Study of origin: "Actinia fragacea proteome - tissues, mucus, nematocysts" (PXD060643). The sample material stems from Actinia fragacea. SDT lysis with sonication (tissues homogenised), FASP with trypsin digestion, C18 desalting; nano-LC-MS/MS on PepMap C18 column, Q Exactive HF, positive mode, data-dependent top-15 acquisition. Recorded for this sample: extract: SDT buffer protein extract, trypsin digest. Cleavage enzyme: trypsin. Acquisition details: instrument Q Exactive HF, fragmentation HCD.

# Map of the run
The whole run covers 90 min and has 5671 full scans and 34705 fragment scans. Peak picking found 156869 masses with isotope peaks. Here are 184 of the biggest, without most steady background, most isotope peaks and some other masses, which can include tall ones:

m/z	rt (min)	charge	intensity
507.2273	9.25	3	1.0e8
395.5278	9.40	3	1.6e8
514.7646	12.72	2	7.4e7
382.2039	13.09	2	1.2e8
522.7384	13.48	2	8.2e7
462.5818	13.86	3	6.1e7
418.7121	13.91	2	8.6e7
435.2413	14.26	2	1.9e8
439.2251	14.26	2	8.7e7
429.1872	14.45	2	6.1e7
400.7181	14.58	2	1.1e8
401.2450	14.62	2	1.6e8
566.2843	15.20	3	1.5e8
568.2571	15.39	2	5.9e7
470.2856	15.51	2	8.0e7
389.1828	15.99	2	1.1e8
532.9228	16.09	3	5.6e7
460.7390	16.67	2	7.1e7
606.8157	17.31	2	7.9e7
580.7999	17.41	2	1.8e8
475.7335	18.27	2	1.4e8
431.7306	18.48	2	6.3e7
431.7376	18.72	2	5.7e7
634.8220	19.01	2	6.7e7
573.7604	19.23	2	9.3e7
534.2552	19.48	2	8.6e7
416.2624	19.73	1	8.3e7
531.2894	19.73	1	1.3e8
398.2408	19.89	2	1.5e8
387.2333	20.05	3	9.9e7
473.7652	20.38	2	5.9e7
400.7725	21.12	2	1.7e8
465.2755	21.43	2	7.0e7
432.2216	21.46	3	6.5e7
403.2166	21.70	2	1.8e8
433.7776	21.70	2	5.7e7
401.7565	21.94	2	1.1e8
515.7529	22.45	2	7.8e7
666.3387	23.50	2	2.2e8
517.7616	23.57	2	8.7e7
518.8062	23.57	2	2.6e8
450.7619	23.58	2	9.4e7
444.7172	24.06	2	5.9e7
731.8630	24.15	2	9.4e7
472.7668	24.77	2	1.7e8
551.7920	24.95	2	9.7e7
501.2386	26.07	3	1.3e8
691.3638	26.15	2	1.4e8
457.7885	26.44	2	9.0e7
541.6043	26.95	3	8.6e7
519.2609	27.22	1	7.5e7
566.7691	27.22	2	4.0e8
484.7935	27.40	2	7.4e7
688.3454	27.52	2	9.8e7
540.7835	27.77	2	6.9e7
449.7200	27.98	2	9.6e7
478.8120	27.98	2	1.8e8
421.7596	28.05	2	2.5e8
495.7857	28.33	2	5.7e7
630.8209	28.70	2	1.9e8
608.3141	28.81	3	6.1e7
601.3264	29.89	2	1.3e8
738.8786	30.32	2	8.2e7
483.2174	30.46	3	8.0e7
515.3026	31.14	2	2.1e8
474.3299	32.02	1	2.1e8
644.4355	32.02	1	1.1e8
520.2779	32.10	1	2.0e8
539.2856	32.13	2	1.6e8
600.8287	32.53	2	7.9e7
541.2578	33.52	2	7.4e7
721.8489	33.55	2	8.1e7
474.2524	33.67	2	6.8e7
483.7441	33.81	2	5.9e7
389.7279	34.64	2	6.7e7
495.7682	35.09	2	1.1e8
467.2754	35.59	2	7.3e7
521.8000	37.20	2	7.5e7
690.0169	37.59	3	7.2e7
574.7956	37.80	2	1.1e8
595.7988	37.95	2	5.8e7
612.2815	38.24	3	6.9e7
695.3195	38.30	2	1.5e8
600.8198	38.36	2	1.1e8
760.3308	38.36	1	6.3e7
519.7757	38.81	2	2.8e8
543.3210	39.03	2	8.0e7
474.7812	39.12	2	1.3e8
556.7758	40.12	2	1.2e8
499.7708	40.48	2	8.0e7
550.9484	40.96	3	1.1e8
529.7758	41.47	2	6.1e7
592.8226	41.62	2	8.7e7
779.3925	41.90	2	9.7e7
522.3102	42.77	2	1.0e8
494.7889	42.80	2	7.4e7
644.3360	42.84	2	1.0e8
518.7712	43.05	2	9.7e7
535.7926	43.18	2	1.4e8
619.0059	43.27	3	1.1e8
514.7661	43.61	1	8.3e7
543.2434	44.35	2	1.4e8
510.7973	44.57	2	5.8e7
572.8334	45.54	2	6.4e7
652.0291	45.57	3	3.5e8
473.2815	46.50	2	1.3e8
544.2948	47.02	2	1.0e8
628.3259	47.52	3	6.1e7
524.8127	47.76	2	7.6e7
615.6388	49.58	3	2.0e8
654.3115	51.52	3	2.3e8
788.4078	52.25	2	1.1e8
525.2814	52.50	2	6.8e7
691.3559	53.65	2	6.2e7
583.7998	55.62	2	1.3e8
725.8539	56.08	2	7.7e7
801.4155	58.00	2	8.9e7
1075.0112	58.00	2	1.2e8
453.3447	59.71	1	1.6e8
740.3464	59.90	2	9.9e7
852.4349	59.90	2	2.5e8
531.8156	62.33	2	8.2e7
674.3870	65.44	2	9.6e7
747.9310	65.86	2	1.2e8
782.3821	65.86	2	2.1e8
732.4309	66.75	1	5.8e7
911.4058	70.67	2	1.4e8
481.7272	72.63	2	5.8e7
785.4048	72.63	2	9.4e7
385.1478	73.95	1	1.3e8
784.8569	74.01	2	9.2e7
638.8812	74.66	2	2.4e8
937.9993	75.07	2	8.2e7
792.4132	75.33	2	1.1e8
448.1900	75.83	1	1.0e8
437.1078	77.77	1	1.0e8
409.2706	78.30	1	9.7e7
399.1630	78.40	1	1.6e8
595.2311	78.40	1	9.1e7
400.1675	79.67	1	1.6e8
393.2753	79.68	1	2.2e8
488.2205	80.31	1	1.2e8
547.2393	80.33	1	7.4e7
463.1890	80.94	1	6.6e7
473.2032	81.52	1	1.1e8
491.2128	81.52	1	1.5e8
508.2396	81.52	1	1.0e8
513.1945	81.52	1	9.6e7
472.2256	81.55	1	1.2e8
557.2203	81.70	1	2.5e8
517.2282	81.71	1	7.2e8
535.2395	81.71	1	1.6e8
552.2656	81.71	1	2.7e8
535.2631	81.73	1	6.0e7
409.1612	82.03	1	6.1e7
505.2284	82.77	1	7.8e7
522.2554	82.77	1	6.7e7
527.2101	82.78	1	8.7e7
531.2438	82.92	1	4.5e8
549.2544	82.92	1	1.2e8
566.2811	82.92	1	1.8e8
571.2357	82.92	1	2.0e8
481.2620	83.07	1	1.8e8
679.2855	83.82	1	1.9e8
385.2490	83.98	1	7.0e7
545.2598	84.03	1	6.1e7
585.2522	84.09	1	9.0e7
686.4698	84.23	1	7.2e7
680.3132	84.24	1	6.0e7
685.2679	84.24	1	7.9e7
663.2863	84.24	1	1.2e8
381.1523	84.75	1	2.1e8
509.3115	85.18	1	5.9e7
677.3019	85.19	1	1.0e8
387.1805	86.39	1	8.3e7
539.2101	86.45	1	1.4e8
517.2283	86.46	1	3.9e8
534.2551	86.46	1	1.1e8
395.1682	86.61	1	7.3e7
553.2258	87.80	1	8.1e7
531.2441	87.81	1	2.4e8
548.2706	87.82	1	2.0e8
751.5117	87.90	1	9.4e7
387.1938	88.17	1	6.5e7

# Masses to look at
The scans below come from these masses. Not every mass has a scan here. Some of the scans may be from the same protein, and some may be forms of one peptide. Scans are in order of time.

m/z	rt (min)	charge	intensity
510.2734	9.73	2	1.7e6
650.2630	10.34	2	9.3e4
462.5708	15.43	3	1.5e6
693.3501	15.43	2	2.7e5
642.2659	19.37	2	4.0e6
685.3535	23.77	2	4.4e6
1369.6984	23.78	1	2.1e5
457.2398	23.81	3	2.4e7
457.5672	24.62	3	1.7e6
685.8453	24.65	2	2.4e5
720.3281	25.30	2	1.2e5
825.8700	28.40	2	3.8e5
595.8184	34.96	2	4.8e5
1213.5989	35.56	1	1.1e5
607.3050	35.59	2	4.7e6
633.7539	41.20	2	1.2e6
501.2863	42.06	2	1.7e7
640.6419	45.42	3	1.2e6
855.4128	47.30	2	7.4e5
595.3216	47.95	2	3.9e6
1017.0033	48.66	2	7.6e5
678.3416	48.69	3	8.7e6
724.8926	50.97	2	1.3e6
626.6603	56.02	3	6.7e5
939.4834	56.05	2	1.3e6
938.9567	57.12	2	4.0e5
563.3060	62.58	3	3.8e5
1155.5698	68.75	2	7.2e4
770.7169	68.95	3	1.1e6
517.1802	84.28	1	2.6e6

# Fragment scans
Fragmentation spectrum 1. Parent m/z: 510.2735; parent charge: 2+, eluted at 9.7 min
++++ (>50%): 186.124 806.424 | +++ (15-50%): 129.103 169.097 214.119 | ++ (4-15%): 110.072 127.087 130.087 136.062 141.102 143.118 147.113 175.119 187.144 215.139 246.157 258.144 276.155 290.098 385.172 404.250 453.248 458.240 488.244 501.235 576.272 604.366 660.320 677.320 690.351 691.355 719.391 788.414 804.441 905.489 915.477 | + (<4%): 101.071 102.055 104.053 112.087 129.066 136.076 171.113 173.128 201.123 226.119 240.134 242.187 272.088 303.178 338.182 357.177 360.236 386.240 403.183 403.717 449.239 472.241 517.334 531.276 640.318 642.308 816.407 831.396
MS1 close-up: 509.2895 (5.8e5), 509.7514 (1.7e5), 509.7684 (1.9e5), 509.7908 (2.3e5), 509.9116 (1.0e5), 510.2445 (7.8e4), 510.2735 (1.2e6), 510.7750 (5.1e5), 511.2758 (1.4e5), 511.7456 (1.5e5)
Candidate sequences:
1. NVSDSLKEK | very high
From: Rootletin-like isoform X2 (LOC116290534, A0A6P8HLA1, Actinia tenebrosa)
Identified fragments: a2 = 186.124, y7 = 806.424, y1-H2O = 129.103, b2 = 214.119, y5 = 604.366, y3 = 404.250, y6 = 719.391, y1 = 147.113, internal-SDS = 290.098, y1-NH3 = 130.087, y8 = 905.489, y7-H2O = 788.414, y2 = 276.155, y8++ = 453.248, y2-H2O = 258.144, internal-SDSL = 403.183, internal-LK = 242.187, internal-SL-CO = 173.128, immonium E = 102.055, internal-SL = 201.123, y7++ = 403.717, internal-SDS-H2O = 272.088, y4 = 517.334, y3-H2O = 386.240

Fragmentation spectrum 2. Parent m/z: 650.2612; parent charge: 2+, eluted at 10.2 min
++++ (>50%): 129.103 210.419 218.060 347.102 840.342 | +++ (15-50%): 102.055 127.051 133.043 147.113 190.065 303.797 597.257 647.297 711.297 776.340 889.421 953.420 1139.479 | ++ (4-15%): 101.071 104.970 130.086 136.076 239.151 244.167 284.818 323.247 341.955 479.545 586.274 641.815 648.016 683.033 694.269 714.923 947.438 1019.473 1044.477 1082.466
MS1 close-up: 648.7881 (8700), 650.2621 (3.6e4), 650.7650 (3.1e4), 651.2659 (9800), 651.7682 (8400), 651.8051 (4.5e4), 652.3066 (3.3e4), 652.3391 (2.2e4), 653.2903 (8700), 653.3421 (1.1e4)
Candidate sequences:
1. C(cam)GELENSM(ox)SEK | high
From: Rootletin-like isoform X2 (LOC116290534, A0A6P8HLA1, Actinia tenebrosa)
Identified fragments: b3 = 347.102, y1-H2O = 129.103, b2 = 218.060, y7 = 840.342, y8 = 953.420, a1 = 133.043, y6 = 711.297, y8-CH4SO = 889.421, y7-CH4SO = 776.340, immonium E = 102.055, y10 = 1139.479, y6-CH4SO = 647.297, a2 = 190.065, y5 = 597.257, y1 = 147.113, y6-NH3 = 694.269, y9 = 1082.466, y1-NH3 = 130.086

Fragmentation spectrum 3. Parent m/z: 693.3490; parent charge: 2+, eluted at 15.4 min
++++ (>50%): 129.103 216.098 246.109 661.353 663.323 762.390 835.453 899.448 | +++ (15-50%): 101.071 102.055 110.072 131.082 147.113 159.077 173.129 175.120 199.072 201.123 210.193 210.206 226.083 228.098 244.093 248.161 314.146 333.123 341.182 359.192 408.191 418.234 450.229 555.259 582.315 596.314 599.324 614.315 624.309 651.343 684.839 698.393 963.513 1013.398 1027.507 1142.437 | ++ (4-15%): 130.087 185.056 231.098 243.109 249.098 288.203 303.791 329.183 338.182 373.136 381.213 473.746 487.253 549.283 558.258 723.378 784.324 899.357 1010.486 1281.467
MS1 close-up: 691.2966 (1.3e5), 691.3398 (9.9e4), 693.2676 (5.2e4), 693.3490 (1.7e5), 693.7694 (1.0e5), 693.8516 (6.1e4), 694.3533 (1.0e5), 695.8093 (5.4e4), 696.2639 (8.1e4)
Candidate sequences:
1. SASLQHVNNM(ox)IR | high
From: Rootletin-like isoform X2 (LOC116290534, A0A6P8HLA1, Actinia tenebrosa)
Identified fragments: p-CH4SO++ = 661.353, y7-CH4SO = 835.453, y7 = 899.448, b3 = 246.109, y5 = 663.323, y6 = 762.390, y7++ = 450.229, y5-CH4SO = 599.324, y8-CH4SO = 963.513, y6-CH4SO = 698.393, b3-H2O = 228.098, y1 = 175.120, immonium H = 110.072, b4-H2O = 341.182, b2 = 159.077, b6 = 624.309, y10-CH4SO++ = 582.315, p-NH3++ = 684.839, a6 = 596.314, y8 = 1027.507, immonium Q = 101.071, y10++ = 614.315, a2 = 131.082, b4 = 359.192, y2 = 288.203, b7 = 723.378, internal-SLQ = 329.183, y4 = 549.283, b5 = 487.253, y8-NH3 = 1010.486

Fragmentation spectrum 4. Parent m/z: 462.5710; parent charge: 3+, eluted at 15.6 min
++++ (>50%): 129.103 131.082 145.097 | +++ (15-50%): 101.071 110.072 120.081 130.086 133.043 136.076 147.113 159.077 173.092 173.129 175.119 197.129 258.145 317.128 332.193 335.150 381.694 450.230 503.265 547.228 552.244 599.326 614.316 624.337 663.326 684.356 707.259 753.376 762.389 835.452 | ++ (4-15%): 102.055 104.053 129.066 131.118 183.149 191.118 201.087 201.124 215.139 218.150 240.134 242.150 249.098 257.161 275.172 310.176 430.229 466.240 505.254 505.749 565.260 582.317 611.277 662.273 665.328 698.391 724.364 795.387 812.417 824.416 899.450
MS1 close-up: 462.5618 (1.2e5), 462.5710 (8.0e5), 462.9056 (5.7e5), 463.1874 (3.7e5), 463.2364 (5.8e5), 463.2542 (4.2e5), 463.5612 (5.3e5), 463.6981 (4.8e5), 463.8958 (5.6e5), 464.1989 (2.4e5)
The same neutral mass as scan 3, in a different charge state and at about the same time. Shared peaks include that scan's b2, y1, y5, y6, y7, y7++ and y10++.
Candidate sequences:
1. SASLQHVNNM(ox)IR | high
From: Rootletin-like isoform X2 (LOC116290534, A0A6P8HLA1, Actinia tenebrosa)
Identified fragments: a2 = 131.082, immonium Q = 101.071, b2 = 159.077, immonium H = 110.072, y6 = 762.389, y1 = 175.119, y7++ = 450.230, y5 = 663.326, y5-CH4SO = 599.326, y7-CH4SO = 835.452, y6++ = 381.694, y10++ = 614.316, y10-CH4SO++ = 582.317, y7 = 899.450, y6-CH4SO = 698.391, immonium M = 104.053, y8-NH3++ = 505.749, internal-SLQH = 466.240

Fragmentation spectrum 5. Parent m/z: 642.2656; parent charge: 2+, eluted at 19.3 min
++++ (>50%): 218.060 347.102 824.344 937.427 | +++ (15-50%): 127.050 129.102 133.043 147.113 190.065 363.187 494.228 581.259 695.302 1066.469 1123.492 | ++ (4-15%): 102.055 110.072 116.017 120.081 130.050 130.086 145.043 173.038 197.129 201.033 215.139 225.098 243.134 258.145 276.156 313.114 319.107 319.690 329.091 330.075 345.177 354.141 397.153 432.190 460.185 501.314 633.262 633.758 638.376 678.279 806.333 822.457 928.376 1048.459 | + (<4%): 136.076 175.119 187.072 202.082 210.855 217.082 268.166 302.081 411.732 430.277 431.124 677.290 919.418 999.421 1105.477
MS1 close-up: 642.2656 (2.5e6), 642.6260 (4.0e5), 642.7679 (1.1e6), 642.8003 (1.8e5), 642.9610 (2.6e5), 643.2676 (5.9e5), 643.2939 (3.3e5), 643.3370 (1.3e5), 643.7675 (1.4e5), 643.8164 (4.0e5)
Relative to scan 2, this peptide measures about 15.99 Da lighter. Shared peaks include that scan's b2, b3 and y1. Shifted by that mass: scan 2's y5 to 581.259, y6 to 695.302, y7 to 824.344, y8 to 937.427, y9 to 1066.469.
Candidate sequences:
1. C(cam)GELENSMSEK | very high
From: Rootletin-like isoform X2 (LOC116290534, A0A6P8HLA1, Actinia tenebrosa)
Identified fragments: b3 = 347.102, b2 = 218.060, y7 = 824.344, y8 = 937.427, y6 = 695.302, a1 = 133.043, y3 = 363.187, y10 = 1123.492, y9 = 1066.469, y5 = 581.259, y1 = 147.113, y1-H2O = 129.102, a2 = 190.065, y4 = 494.228, y7-H2O = 806.333, immonium E = 102.055, b3-H2O = 329.091, a3 = 319.107, y1-NH3 = 130.086, p-NH3++ = 633.758, p-H2O++ = 633.262, y2-H2O = 258.145, b4 = 460.185, y2 = 276.156, y9-H2O = 1048.459, internal-EL = 243.134, y6-NH3 = 678.279, internal-EL-CO = 215.139, y3-H2O = 345.177, a4 = 432.190, internal-GE = 187.072, y6-H2O = 677.290, y8-H2O = 919.418, y10-H2O = 1105.477, internal-SE = 217.082, internal-NS = 202.082

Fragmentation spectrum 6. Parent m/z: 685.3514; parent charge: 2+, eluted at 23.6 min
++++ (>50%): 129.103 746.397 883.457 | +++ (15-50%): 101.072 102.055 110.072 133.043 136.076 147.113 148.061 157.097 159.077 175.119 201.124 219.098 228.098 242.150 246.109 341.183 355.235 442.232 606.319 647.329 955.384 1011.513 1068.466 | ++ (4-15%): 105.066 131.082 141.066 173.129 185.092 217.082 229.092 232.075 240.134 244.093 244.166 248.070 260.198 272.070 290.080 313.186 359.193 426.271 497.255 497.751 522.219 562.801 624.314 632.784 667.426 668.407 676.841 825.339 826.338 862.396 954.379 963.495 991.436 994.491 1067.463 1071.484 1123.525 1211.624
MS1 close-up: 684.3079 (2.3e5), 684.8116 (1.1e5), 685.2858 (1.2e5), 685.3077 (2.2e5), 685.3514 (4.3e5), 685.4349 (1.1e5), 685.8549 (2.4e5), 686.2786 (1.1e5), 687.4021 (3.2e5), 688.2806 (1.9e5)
Against scan 3, the neutral mass is about 16.00 Da lighter. Recurring here: that scan's b2, b3, b4, b6 and y1. Shifted by that mass, divided by the ion's charge: that scan's y5 to 647.329, y6 to 746.397, y7 to 883.457, y7++ to 442.232, y8 to 1011.513.
Candidate sequences:
1. SASLQHVNNMIR | high
From: Rootletin-like isoform X2 (LOC116290534, A0A6P8HLA1, Actinia tenebrosa)
Identified fragments: y7 = 883.457, y6 = 746.397, y5 = 647.329, y8 = 1011.513, b3 = 246.109, y1 = 175.119, y7++ = 442.232, b3-H2O = 228.098, immonium H = 110.072, b2 = 159.077, b4-H2O = 341.183, y10++ = 606.319, immonium Q = 101.072, internal-LQ = 242.150, internal-SL = 201.124, y8-NH3 = 994.491, a2 = 131.082, internal-NN = 229.092, y8-NH3++ = 497.751, internal-SL-CO = 173.129, b4 = 359.193, b6 = 624.314, b2-H2O = 141.066, p-NH3++ = 676.841, y9++ = 562.801, y10 = 1211.624

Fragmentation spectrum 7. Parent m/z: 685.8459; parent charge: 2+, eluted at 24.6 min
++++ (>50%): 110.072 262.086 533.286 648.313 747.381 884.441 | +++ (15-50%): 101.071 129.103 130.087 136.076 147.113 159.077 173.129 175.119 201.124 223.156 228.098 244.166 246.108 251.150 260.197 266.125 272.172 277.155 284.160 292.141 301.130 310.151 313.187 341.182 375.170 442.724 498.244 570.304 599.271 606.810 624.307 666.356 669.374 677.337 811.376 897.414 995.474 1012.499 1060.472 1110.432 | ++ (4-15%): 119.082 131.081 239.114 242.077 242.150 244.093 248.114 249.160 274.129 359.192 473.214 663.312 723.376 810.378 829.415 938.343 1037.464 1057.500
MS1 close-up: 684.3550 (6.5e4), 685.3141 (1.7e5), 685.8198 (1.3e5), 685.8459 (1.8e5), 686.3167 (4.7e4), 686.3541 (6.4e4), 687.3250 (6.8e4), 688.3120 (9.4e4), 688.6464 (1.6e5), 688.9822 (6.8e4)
Relative to scan 6, this peptide measures about 0.99 Da heavier. Shared peaks include that scan's b2, b3, b4, b6 and y1. Shifted by that mass, divided by the ion's charge: scan 6's y5 to 648.313, y6 to 747.381, y7 to 884.441, y7++ to 442.724, y8 to 1012.499.
Candidate sequences:
1. SASLQHVN(deam)NMIR | very high
From: Rootletin-like isoform X2 (LOC116290534, A0A6P8HLA1, Actinia tenebrosa)
Identified fragments: immonium H = 110.072, y5 = 648.313, y7 = 884.441, y4 = 533.286, y6 = 747.381, y1 = 175.119, internal-SL-CO = 173.129, internal-SL = 201.124, b3 = 246.108, y8 = 1012.499, b3-H2O = 228.098, y7++ = 442.724, b4-H2O = 341.182, y8-NH3++ = 498.244, b2 = 159.077, y10++ = 606.810, b6 = 624.307, p-NH3++ = 677.337, internal-QH = 266.125, immonium Q = 101.071, y8-NH3 = 995.474, b7 = 723.376, b4 = 359.192, internal-LQ = 242.150, a2 = 131.081

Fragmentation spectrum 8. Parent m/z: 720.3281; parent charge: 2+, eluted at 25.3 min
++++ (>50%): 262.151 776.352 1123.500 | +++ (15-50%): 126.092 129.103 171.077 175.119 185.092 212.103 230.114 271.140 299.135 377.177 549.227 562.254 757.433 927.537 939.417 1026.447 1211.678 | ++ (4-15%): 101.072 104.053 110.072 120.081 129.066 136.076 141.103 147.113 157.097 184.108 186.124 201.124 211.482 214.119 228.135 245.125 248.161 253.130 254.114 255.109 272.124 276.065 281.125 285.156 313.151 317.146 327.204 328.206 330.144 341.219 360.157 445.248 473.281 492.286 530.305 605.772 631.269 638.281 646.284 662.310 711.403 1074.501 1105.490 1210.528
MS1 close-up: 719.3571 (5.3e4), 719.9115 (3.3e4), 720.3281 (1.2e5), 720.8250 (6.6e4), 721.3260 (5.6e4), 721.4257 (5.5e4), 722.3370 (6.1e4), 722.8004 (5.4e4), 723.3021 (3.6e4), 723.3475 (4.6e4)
Candidate sequences:
1. AGTSPSYGGLGDDSR | very high
From: Rootletin-like isoform X2 (LOC116290534, A0A6P8HLA1, Actinia tenebrosa)
Identified fragments: y11 = 1123.500, y8 = 776.352, y2 = 262.151, y11++ = 562.254, y9 = 939.417, y10 = 1026.447, b4-H2O = 299.135, internal-SP = 185.092, y1 = 175.119, b3 = 230.114, b3-H2O = 212.103, y3 = 377.177, y5 = 549.227, internal-GGL = 228.135, internal-SP-CO = 157.097, internal-GGLG = 285.156, y12 = 1210.528, b2 = 129.066, b7-H2O = 646.284, immonium Y = 136.076, y6 = 662.310, internal-SPS-H2O = 254.114, y11-H2O = 1105.490, internal-SPS = 272.124, y2-NH3 = 245.125, a2 = 101.072, b4 = 317.146, y12++ = 605.772

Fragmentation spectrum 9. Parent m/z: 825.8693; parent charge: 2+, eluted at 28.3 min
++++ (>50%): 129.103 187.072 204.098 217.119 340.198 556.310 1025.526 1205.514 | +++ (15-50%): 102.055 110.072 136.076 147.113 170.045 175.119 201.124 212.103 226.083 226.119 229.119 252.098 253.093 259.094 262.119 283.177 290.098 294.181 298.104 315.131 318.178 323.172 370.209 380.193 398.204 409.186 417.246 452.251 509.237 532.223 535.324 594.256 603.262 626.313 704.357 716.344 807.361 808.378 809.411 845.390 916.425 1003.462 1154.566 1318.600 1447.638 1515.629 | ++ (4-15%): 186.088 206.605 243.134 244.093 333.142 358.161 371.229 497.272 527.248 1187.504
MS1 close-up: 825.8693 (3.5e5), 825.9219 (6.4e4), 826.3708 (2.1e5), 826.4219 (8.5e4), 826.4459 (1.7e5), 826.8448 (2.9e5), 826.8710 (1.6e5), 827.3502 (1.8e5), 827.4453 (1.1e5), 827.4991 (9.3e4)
Candidate sequences:
1. LKESEEEASSDLENA | very high
From: Rootletin-like isoform X2 (LOC116290534, A0A6P8HLA1, Actinia tenebrosa)
Identified fragments: b11 = 1205.514, y2 = 204.098, y2-NH3 = 187.072, b13 = 1447.638, b11++ = 603.262, b8 = 916.425, b7 = 845.390, immonium E = 102.055, b12 = 1318.600, b11-H2O++ = 594.256, b9 = 1003.462, internal-SSD = 290.098, b6 = 716.344, y3-H2O = 315.131, b11-H2O = 1187.504, y2-H2O = 186.088, y3 = 333.142, b3 = 371.229, internal-DLE = 358.161

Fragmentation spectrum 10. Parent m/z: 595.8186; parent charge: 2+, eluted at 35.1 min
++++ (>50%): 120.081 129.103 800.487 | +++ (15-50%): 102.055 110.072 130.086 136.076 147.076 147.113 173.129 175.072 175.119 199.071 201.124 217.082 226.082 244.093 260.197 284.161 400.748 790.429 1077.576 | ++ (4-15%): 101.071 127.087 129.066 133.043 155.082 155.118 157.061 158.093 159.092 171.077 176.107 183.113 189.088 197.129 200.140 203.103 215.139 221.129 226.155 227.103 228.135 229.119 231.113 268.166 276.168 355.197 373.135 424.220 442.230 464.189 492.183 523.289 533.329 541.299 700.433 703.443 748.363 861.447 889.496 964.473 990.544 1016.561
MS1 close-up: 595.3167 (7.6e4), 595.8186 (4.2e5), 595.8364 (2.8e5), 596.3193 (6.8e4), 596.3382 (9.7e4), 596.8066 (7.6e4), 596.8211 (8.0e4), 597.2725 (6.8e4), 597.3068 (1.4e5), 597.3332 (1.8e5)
Candidate sequences:
1. SSSEPGLSSVIK | very high
From: Rootletin-like isoform X2 (LOC116290534, A0A6P8HLA1, Actinia tenebrosa)
Identified fragments: y8 = 800.487, y1-H2O = 129.103, y1 = 147.113, b3-H2O = 244.093, y8++ = 400.748, b2 = 175.072, y1-NH3 = 130.086, immonium E = 102.055, a2 = 147.076, y2 = 260.197, internal-PGLSSV = 541.299, y7 = 703.443, b2-H2O = 157.061, y10 = 1016.561, b4-H2O = 373.135, internal-PGL = 268.166, internal-PGLSS = 442.230, y5 = 533.329, internal-PGLS = 355.197

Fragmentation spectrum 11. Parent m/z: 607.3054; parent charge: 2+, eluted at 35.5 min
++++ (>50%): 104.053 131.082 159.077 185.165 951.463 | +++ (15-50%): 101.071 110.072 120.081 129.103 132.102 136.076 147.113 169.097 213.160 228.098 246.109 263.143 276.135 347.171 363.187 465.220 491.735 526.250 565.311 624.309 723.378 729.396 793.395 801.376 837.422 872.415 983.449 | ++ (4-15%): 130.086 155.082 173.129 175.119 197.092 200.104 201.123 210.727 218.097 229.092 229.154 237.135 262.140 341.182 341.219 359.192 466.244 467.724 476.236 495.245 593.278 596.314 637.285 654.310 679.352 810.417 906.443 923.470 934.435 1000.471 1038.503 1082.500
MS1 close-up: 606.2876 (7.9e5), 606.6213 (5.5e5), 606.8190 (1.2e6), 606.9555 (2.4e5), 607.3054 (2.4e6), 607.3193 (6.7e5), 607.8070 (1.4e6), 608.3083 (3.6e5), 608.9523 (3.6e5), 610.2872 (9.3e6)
Relative to scan 6, the neutral mass is about 156.09 Da lighter. The peaks in common include that scan's b2, b3, b4 and b6.
Candidate sequences:
1. SASLQHVNNMI | very high
From: Rootletin-like isoform X2 (LOC116290534, A0A6P8HLA1, Actinia tenebrosa)
Identified fragments: immonium M = 104.053, a2 = 131.082, b2 = 159.077, b9 = 951.463, immonium Q = 101.071, b7 = 723.378, y1 = 132.102, b6 = 624.309, immonium H = 110.072, b8 = 837.422, b3 = 246.109, y2 = 263.143, internal-HVNN = 465.220, b3-H2O = 228.098, b9-NH3 = 934.435, b4-H2O = 341.182, internal-SL = 201.123, internal-NN = 229.092, a6 = 596.314, b10 = 1082.500, internal-SL-CO = 173.129, y9-NH3 = 1038.503, b4 = 359.192, internal-SLQH = 466.244, b9-NH3++ = 467.724, internal-HV = 237.135, a9 = 923.470, b9++ = 476.236

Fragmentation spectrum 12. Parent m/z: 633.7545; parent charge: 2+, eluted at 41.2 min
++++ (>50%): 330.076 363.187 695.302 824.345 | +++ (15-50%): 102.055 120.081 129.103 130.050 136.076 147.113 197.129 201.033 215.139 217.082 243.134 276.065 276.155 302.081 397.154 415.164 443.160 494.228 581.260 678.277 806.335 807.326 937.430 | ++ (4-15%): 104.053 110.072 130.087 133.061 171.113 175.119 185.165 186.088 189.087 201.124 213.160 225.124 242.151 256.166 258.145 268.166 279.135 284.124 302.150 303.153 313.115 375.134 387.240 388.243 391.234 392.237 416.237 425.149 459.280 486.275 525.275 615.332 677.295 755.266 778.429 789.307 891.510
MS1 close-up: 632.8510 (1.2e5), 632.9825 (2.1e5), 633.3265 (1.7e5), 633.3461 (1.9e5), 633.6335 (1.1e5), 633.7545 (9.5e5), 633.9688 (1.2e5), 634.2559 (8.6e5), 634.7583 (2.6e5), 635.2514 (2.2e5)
Against scan 5, this peptide measures about 17.02 Da lighter. Recurring here: scan 5's y1, y2, y3, y4, y5, y6, y7 and y8. Moved by the same mass: that scan's b2 to 201.033, b3 to 330.076, b4 to 443.160.
Candidate sequences:
1. C(pyrocam)GELENSMSEK | moderate
From: Rootletin-like isoform X2 (LOC116290534, A0A6P8HLA1, Actinia tenebrosa), if the peptide is right
Identified fragments: y6 = 695.302, y7 = 824.345, y3 = 363.187, b3 = 330.076, y5 = 581.260, y1-H2O = 129.103, immonium E = 102.055, y1 = 147.113, internal-EL = 243.134, y7-H2O = 806.335, y8 = 937.430, b4 = 443.160, y6-NH3 = 678.277, y4 = 494.228, y7-NH3 = 807.326, internal-EL-CO = 215.139, a4 = 415.164, internal-SE = 217.082, b2 = 201.033, y2 = 276.155, a3 = 302.081, y1-NH3 = 130.087, y2-H2O = 258.145, internal-SE-CO = 189.087, immonium M = 104.053, y6-H2O = 677.295, internal-EL-H2O = 225.124, b7-H2O = 755.266, b4-H2O = 425.149

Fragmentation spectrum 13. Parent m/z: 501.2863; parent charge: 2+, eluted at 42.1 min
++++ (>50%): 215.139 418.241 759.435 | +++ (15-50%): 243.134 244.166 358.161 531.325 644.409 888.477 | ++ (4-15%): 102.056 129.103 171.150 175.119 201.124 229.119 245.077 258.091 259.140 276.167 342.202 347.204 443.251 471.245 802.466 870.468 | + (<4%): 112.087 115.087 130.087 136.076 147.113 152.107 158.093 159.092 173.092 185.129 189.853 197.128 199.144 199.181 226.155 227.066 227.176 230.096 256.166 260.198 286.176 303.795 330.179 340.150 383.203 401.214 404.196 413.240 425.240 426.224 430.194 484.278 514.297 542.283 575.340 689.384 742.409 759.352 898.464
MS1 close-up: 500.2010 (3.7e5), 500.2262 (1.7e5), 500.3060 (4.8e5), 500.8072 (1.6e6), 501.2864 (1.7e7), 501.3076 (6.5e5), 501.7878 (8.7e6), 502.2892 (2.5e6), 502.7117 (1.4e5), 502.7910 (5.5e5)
Candidate sequences:
1. LEDLLAATR | very high
From: Rootletin-like isoform X2 (LOC116290534, A0A6P8HLA1, Actinia tenebrosa)
Identified fragments: y7 = 759.435, a2 = 215.139, y4 = 418.241, y5 = 531.325, b3 = 358.161, y6 = 644.409, b2 = 243.134, y8 = 888.477, y3 = 347.204, y1 = 175.119, immonium E = 102.056, internal-ED = 245.077, y2-NH3 = 259.140, internal-DLL = 342.202, internal-DL-CO = 201.124, y8-H2O = 870.468, a4 = 443.251, y2 = 276.167, b4 = 471.245, internal-DL = 229.119, y3-NH3 = 330.179, internal-DLLA = 413.240, y4-NH3 = 401.214, internal-LL = 227.176, b3-H2O = 340.150, y1-NH3 = 158.093, y7-NH3 = 742.409, y5-NH3 = 514.297, internal-LA = 185.129, internal-LL-CO = 199.181, internal-AT = 173.092, internal-ED-H2O = 227.066, internal-LAA = 256.166, immonium R-NH3 = 112.087

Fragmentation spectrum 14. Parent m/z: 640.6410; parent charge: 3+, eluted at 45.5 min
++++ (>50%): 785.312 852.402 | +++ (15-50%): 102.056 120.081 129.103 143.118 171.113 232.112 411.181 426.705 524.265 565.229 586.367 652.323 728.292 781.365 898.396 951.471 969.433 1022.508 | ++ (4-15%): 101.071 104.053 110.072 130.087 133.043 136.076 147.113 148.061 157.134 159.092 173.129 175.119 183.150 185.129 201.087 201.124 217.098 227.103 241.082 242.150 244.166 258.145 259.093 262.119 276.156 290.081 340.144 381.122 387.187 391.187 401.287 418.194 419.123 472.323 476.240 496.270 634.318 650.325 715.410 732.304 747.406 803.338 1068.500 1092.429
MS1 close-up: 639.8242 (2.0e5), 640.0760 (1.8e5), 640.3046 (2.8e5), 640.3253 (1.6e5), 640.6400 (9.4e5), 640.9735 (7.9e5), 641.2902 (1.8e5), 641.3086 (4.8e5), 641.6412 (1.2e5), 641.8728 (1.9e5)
Candidate sequences:
1. KESEEEASSDLENALIR | high
From: Rootletin-like isoform X2 (LOC116290534, A0A6P8HLA1, Actinia tenebrosa)
Identified fragments: immonium E = 102.056, y5 = 586.367, y6 = 715.410, y1 = 175.119, b10 = 1092.429, b2 = 258.145, b7 = 803.338, y3 = 401.287, y4 = 472.323, b6 = 732.304, y12-H2O++ = 650.325

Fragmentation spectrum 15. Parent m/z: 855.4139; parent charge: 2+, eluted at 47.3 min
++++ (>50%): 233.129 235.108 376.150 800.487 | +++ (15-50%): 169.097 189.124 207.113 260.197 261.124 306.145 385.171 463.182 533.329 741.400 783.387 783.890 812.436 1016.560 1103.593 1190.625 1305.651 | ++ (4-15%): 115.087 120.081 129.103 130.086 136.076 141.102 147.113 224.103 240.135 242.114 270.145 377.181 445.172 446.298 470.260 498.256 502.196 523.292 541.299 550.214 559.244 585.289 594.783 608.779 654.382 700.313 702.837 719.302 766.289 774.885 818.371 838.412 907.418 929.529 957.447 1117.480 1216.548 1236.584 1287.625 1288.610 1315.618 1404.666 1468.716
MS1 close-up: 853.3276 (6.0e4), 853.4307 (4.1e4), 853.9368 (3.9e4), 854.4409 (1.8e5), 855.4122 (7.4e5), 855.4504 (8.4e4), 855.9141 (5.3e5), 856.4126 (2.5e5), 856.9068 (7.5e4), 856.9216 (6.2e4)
Compared with scan 10, this peptide measures about 519.19 Da heavier. Recurring here: that scan's y1, y2, y5, y8 and y10.
Candidate sequences:
1. GSPYDSSSEPGLSSVIK | very high
From: Rootletin-like isoform X2 (LOC116290534, A0A6P8HLA1, Actinia tenebrosa)
Identified fragments: y8 = 800.487, internal-PYD = 376.150, y13 = 1305.651, y12 = 1190.625, y15++ M+1 = 783.890, y10 = 1016.560, y15++ = 783.387, y11 = 1103.593, y5 = 533.329, y2 = 260.197, internal-SPYD = 463.182, y1-H2O = 129.103, y1 = 147.113, b3-H2O = 224.103, y9 = 929.529, y14 = 1468.716, y4 = 446.298, immonium Y = 136.076, internal-PGLSSV = 541.299, b3 = 242.114, y1-NH3 = 130.086, b5-H2O = 502.196, internal-PYDSS = 550.214

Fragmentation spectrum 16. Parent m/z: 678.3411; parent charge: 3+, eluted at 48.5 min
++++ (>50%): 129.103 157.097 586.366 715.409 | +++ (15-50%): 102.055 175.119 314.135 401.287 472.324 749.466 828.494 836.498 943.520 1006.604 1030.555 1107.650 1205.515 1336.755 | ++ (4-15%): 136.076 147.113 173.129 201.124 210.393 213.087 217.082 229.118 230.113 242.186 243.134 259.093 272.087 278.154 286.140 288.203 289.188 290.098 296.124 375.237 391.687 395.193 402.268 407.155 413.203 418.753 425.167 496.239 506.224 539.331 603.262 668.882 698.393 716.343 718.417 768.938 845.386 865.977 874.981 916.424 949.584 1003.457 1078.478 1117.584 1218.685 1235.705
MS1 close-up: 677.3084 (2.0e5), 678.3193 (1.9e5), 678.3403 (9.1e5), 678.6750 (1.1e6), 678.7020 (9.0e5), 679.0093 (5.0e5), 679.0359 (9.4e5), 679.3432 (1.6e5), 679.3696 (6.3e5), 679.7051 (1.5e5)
Compared with scan 14, this peptide measures about 113.10 Da heavier. Shared peaks include scan 14's y1, y3, y4, y5 and y6. Moved by the same mass: scan 14's b6 to 845.386 (b7 here), b7 to 916.424 (b8 here), b10 to 1205.515 (b11 here).
Candidate sequences:
1. LKESEEEASSDLENALIR | very high
From: Rootletin-like isoform X2 (LOC116290534, A0A6P8HLA1, Actinia tenebrosa)
Identified fragments: y6 = 715.409, y5 = 586.366, immonium E = 102.055, y7 = 828.494, y1 = 175.119, b11 = 1205.515, y4 = 472.324, y8 = 943.520, y9 = 1030.555, y3 = 401.287, b8 = 916.424, y2 = 288.203, b7 = 845.386, y10 = 1117.584, b6 = 716.343, b2 = 242.186, b9 = 1003.457, b11++ = 603.262, internal-SSD = 290.098, internal-SSD-H2O = 272.087
Probable second peptide in the scan: GVEPDTVTQTGISPLHLAAK/3 at m/z 678.70, with y1 = 147.113, b2 = 157.097, b3 = 286.140, y3 = 289.188, y4 = 402.268, y5 = 539.331, y7 = 749.466, y8 = 836.498, y9 = 949.584, y10 = 1006.604, y11 = 1107.650, y12 = 1235.705, y13 = 1336.755

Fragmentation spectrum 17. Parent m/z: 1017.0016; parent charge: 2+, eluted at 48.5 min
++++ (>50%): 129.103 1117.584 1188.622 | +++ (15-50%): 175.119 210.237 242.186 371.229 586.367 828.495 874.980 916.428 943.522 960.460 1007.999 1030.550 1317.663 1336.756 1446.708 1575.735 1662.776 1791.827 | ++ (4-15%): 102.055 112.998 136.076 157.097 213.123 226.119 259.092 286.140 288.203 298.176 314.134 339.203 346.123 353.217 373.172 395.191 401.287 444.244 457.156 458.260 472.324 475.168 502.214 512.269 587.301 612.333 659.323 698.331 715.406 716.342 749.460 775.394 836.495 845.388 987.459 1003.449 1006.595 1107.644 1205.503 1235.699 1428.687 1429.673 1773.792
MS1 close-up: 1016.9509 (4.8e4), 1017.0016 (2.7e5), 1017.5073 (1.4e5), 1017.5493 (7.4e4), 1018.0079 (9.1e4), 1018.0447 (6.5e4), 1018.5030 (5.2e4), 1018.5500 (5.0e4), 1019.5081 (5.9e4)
Same neutral mass as scan 16, at another charge and at about the same time. The peaks in common include that scan's y3, y4, y5, y6, y7, y8, y9 and y10.
Candidate sequences:
1. LKESEEEASSDLENALIR | high
From: Rootletin-like isoform X2 (LOC116290534, A0A6P8HLA1, Actinia tenebrosa)
Identified fragments: y10 = 1117.584, y11 = 1188.622, y12 = 1317.663, y13 = 1446.708, b2 = 242.186, b3 = 371.229, y16 = 1791.827, y15 = 1662.776, y9 = 1030.550, y17++ = 960.460, p-H2O++ = 1007.999, y7 = 828.495, y1 = 175.119, b8 = 916.428, y5 = 586.367, y14 = 1575.735, y8 = 943.522, b7 = 845.388, b6 = 716.342, y6 = 715.406, b5 = 587.301, b3-H2O = 353.217, y3 = 401.287, b11 = 1205.503, y2 = 288.203, internal-ESEE = 475.168, y16-H2O = 1773.792, b9 = 1003.449, y4 = 472.324, b6-H2O = 698.331, internal-ESE = 346.123, y13-H2O = 1428.687, b4 = 458.260, internal-EE = 259.092, y13-NH3 = 1429.673, immonium E = 102.055

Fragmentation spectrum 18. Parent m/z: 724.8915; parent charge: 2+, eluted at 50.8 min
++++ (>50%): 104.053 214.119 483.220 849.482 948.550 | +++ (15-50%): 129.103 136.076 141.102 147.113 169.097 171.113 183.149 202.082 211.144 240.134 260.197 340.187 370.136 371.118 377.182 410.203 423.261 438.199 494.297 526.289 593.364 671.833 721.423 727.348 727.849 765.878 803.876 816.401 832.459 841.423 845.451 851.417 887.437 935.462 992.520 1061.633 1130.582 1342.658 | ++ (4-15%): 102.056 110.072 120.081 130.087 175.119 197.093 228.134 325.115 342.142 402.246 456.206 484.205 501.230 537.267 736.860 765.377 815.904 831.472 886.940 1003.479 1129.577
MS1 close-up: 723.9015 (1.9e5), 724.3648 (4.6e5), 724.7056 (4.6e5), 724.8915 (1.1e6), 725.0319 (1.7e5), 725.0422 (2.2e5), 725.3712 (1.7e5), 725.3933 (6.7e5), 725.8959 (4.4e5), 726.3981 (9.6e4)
Candidate sequences:
1. EGSNLVQQVAYLK | very high
From: Rootletin-like isoform X2 (LOC116290534, A0A6P8HLA1, Actinia tenebrosa)
Identified fragments: y8 = 948.550, y7 = 849.482, b5-H2O = 483.220, b4-H2O = 370.136, y4 = 494.297, immonium Y = 136.076, y7-NH3 = 832.459, y1 = 147.113, y3 = 423.261, y6 = 721.423, y2 = 260.197, y1-H2O = 129.103, y5 = 593.364, b4-NH3 = 371.118, y9 = 1061.633, y1-NH3 = 130.087, b5 = 501.230, b5-NH3 = 484.205, a1 = 102.056

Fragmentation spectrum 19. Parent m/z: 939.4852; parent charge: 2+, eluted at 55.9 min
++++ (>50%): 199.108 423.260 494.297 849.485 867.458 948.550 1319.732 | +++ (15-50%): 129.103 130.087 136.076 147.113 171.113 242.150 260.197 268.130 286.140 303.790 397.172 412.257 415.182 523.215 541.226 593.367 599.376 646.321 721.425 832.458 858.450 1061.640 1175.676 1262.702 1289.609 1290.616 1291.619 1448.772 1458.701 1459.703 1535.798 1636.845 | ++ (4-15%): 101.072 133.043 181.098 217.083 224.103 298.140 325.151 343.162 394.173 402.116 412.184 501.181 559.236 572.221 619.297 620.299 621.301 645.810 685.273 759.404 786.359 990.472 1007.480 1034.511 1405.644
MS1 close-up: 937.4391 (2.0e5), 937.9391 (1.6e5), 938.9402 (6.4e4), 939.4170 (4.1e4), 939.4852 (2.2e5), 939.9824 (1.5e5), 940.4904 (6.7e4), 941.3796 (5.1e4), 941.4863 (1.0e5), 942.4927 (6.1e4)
Against scan 18, this peptide measures about 429.19 Da heavier. The peaks in common include that scan's y2, y3, y4, y5, y6, y7, y8 and y9.
Candidate sequences:
1. GSPTSEGSNLVQQVAYLK | very high
From: Rootletin-like isoform X2 (LOC116290534, A0A6P8HLA1, Actinia tenebrosa)
Identified fragments: y12 = 1319.732, y4 = 494.297, y8 = 948.550, y16++ = 867.458, y7 = 849.485, y3 = 423.260, internal-PT = 199.108, y1 = 147.113, y2 = 260.197, y10 = 1175.676, y14 = 1535.798, y5 = 593.367, internal-VA = 171.113, y13 = 1448.772, y6 = 721.425, y9 = 1061.640, internal-SPT-H2O = 268.130, y1-H2O = 129.103, immonium Y = 136.076, y11 = 1262.702, y7-NH3 = 832.458, y1-NH3 = 130.087, b6-H2O = 541.226, internal-PTSE = 415.182, y16-H2O++ = 858.450, y15 = 1636.845, internal-SPT = 286.140, b3-H2O = 224.103, b4-H2O = 325.151, b5-H2O = 412.184, immonium Q = 101.072, b6 = 559.236, internal-SE = 217.083, b4 = 343.162, internal-PT-H2O = 181.098, y14-H2O++ = 759.404, b8-H2O = 685.273

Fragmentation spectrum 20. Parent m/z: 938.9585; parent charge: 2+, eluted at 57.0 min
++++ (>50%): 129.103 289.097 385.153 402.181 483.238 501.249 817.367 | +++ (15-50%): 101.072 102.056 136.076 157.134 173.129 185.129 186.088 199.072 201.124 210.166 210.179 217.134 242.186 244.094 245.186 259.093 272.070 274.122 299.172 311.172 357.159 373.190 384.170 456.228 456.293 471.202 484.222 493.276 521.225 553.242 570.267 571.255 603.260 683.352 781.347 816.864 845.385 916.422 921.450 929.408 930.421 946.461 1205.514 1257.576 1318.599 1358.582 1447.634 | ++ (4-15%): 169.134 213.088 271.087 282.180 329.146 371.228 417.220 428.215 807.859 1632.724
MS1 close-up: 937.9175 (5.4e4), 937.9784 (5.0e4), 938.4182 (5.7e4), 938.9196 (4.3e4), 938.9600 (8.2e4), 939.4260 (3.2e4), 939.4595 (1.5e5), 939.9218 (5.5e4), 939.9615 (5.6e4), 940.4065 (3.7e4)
Compared with scan 17, this peptide measures about 156.09 Da lighter. Recurring here: that scan's b2, b3, b7, b8 and b11.
Candidate sequences:
1. LKESEEEASSDLENALI | very high
From: Rootletin-like isoform X2 (LOC116290534, A0A6P8HLA1, Actinia tenebrosa)
Identified fragments: b15++ M+1 = 817.367, y2 = 245.186, b15++ = 816.864, b11 = 1205.514, b8 = 916.422, b13 = 1447.634, b11++ = 603.260, b12 = 1318.599, b7 = 845.385, internal-NAL = 299.172, immonium E = 102.056, b14++ = 781.347, b2 = 242.186, b3 = 371.228, b15-H2O++ = 807.859, internal-LENA = 428.215, b15 = 1632.724

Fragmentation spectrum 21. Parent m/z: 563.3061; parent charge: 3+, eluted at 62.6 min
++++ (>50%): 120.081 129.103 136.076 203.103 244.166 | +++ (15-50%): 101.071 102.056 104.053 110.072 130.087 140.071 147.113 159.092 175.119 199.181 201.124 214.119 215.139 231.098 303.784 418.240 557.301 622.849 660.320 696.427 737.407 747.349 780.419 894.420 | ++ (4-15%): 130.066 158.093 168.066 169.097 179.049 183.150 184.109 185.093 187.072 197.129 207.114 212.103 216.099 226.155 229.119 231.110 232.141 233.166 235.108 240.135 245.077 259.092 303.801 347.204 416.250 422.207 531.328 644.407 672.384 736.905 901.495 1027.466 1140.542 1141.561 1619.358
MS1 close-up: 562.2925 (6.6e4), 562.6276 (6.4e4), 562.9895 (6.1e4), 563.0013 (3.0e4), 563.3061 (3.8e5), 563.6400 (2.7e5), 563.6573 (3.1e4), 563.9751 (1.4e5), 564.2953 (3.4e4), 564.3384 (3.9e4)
Relative to scan 13, the neutral mass is about 686.34 Da heavier. Shared peaks include that scan's y1, y3, y4, y5 and y6.
Candidate sequences:
1. QSEVSRLEDLLAATR | very high
From: Rootletin-like isoform X2 (LOC116290534, A0A6P8HLA1, Actinia tenebrosa)
Identified fragments: p-H2O+++ = 557.301, y4 = 418.240, immonium E = 102.056, a1 = 101.071, y1 = 175.119, y14++ = 780.419, y11++ = 622.849, y13++ M+1 = 737.407, b9-NH3 = 1027.466, y13++ = 736.905, y5 = 531.328, y12++ = 672.384, y3 = 347.204, b10-NH3 = 1140.542, b2 = 216.099, y1-NH3 = 158.093, y6 = 644.407

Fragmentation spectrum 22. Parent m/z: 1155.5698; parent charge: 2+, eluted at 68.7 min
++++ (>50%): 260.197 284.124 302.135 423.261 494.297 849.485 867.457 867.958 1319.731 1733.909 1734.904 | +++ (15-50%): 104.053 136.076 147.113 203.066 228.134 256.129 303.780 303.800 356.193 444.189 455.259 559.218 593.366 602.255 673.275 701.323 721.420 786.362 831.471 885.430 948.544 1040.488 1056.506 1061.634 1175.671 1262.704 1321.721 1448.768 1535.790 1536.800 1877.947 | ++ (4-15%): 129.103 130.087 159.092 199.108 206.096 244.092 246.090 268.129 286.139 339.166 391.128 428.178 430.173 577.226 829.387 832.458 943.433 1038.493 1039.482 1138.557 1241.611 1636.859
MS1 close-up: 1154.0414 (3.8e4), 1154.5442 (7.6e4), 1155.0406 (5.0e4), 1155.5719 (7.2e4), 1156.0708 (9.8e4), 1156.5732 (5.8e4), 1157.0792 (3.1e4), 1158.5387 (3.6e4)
Against scan 19, the neutral mass is about 432.17 Da heavier. The peaks in common include that scan's y9, y10, y11, y12, y13, y14, y15 and y16++.
Candidate sequences:
1. DSVMGSPTSEGSNLVQQVAYLK | very high
From: Rootletin-like isoform X2 (LOC116290534, A0A6P8HLA1, Actinia tenebrosa)
Identified fragments: y16 M+1 = 1734.904, b3-H2O = 284.124, y16++ M+1 = 867.958, y12 = 1319.731, y7 = 849.485, y4 = 494.297, b3 = 302.135, y16 = 1733.909, y16++ = 867.457, y3 = 423.261, y2 = 260.197, y8 = 948.544, b6-H2O = 559.218, y1 = 147.113, y14 M+1 = 1536.800, y6 = 721.420, y14 = 1535.790, y11 = 1262.704, y5 = 593.366, y13 = 1448.768, y18 = 1877.947, immonium M = 104.053, y10 = 1175.671, y9 = 1061.634, b2 = 203.066, internal-NL = 228.134, internal-VQQ = 356.193, internal-NLVQ = 455.259, immonium Y = 136.076, y1-H2O = 129.103, y7-NH3 = 832.458, y15 = 1636.859, internal-SPT-H2O = 268.129, internal-PT = 199.108, internal-SPT = 286.139, b6 = 577.226, y1-NH3 = 130.087

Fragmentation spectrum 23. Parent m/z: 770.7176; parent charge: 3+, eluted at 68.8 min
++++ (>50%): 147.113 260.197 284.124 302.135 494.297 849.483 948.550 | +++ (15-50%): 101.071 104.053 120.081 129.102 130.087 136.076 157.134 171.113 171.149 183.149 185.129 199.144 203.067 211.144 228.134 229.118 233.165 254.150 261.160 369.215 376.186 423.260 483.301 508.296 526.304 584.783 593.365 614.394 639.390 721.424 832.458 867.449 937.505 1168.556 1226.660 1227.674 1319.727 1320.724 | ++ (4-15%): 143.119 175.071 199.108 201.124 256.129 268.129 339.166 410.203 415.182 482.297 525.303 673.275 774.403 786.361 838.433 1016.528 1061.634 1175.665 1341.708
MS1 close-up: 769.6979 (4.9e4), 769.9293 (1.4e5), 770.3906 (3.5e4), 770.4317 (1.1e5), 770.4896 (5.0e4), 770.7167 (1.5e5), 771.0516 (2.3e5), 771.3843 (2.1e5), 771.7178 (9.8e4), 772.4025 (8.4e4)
The same neutral mass as scan 22, at another charge and at about the same time. The peaks in common include scan 22's y4, y5, y6, y7, y8, y9, y12 and y16++.
Candidate sequences:
1. DSVMGSPTSEGSNLVQQVAYLK | very high
From: Rootletin-like isoform X2 (LOC116290534, A0A6P8HLA1, Actinia tenebrosa)
Identified fragments: b3-H2O = 284.124, y7 = 849.483, b3 = 302.135, y8 = 948.550, y1 = 147.113, y2 = 260.197, y4 = 494.297, y3 = 423.260, immonium Y = 136.076, y1-H2O = 129.102, y7-NH3 = 832.458, y6 = 721.424, y1-NH3 = 130.087, b2 = 203.067, y5 = 593.365, immonium M = 104.053, internal-NL = 228.134, immonium Q = 101.071, y16++ = 867.449, internal-VA = 171.113, y12 M+1 = 1320.724, y12 = 1319.727, internal-VA-CO = 143.119, y9 = 1061.634, a2 = 175.071, internal-PT = 199.108, internal-PTSE = 415.182

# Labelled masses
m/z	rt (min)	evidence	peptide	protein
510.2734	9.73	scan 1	NVSDSLKEK	Rootletin-like isoform X2 (A0A6P8HLA1)
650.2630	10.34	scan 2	C(cam)GELENSM(ox)SEK	Rootletin-like isoform X2 (A0A6P8HLA1)
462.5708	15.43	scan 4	SASLQHVNNM(ox)IR	Rootletin-like isoform X2 (A0A6P8HLA1)
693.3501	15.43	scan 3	SASLQHVNNM(ox)IR	Rootletin-like isoform X2 (A0A6P8HLA1)
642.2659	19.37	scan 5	C(cam)GELENSMSEK	Rootletin-like isoform X2 (A0A6P8HLA1)
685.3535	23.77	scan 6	SASLQHVNNMIR	Rootletin-like isoform X2 (A0A6P8HLA1)
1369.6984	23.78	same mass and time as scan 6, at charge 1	SASLQHVNNMIR	Rootletin-like isoform X2 (A0A6P8HLA1)
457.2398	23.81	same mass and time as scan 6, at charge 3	SASLQHVNNMIR	Rootletin-like isoform X2 (A0A6P8HLA1)
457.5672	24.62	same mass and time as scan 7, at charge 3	SASLQHVN(deam)NMIR	Rootletin-like isoform X2 (A0A6P8HLA1)
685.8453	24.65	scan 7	SASLQHVN(deam)NMIR	Rootletin-like isoform X2 (A0A6P8HLA1)
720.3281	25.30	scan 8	AGTSPSYGGLGDDSR	Rootletin-like isoform X2 (A0A6P8HLA1)
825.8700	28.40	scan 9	LKESEEEASSDLENA	Rootletin-like isoform X2 (A0A6P8HLA1)
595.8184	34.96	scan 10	SSSEPGLSSVIK	Rootletin-like isoform X2 (A0A6P8HLA1)
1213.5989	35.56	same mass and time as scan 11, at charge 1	SASLQHVNNMI	Rootletin-like isoform X2 (A0A6P8HLA1)
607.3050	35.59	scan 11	SASLQHVNNMI	Rootletin-like isoform X2 (A0A6P8HLA1)
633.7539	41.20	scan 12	C(pyrocam)GELENSMSEK (uncertain)	Rootletin-like isoform X2 (A0A6P8HLA1), if the peptide is right
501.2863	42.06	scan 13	LEDLLAATR	Rootletin-like isoform X2 (A0A6P8HLA1)
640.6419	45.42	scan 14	KESEEEASSDLENALIR	Rootletin-like isoform X2 (A0A6P8HLA1)
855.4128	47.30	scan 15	GSPYDSSSEPGLSSVIK	Rootletin-like isoform X2 (A0A6P8HLA1)
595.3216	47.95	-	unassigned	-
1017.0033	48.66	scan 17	LKESEEEASSDLENALIR	Rootletin-like isoform X2 (A0A6P8HLA1)
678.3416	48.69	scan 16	LKESEEEASSDLENALIR	Rootletin-like isoform X2 (A0A6P8HLA1)
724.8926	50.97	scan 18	EGSNLVQQVAYLK	Rootletin-like isoform X2 (A0A6P8HLA1)
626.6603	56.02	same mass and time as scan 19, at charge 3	GSPTSEGSNLVQQVAYLK	Rootletin-like isoform X2 (A0A6P8HLA1)
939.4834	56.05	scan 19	GSPTSEGSNLVQQVAYLK	Rootletin-like isoform X2 (A0A6P8HLA1)
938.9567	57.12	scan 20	LKESEEEASSDLENALI	Rootletin-like isoform X2 (A0A6P8HLA1)
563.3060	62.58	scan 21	QSEVSRLEDLLAATR	Rootletin-like isoform X2 (A0A6P8HLA1)
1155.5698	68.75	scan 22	DSVMGSPTSEGSNLVQQVAYLK	Rootletin-like isoform X2 (A0A6P8HLA1)
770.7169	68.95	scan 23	DSVMGSPTSEGSNLVQQVAYLK	Rootletin-like isoform X2 (A0A6P8HLA1)
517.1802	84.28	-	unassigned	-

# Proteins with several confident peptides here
- Scans 1, 2, 3, 4, 5, 6, 7, 8, 9, 10, 11, 13, 14, 15, 16, 17, 18, 19, 20, 21, 22 and 23: 16 peptides of Rootletin-like isoform X2 (LOC116290534, A0A6P8HLA1, Actinia tenebrosa). These scans cover residues 6-22, 59-73, 76-90, 133-154, 196-206, 219-227, 231-248 and 256-267 of its 2150 residues. Scan 12 may belong here too.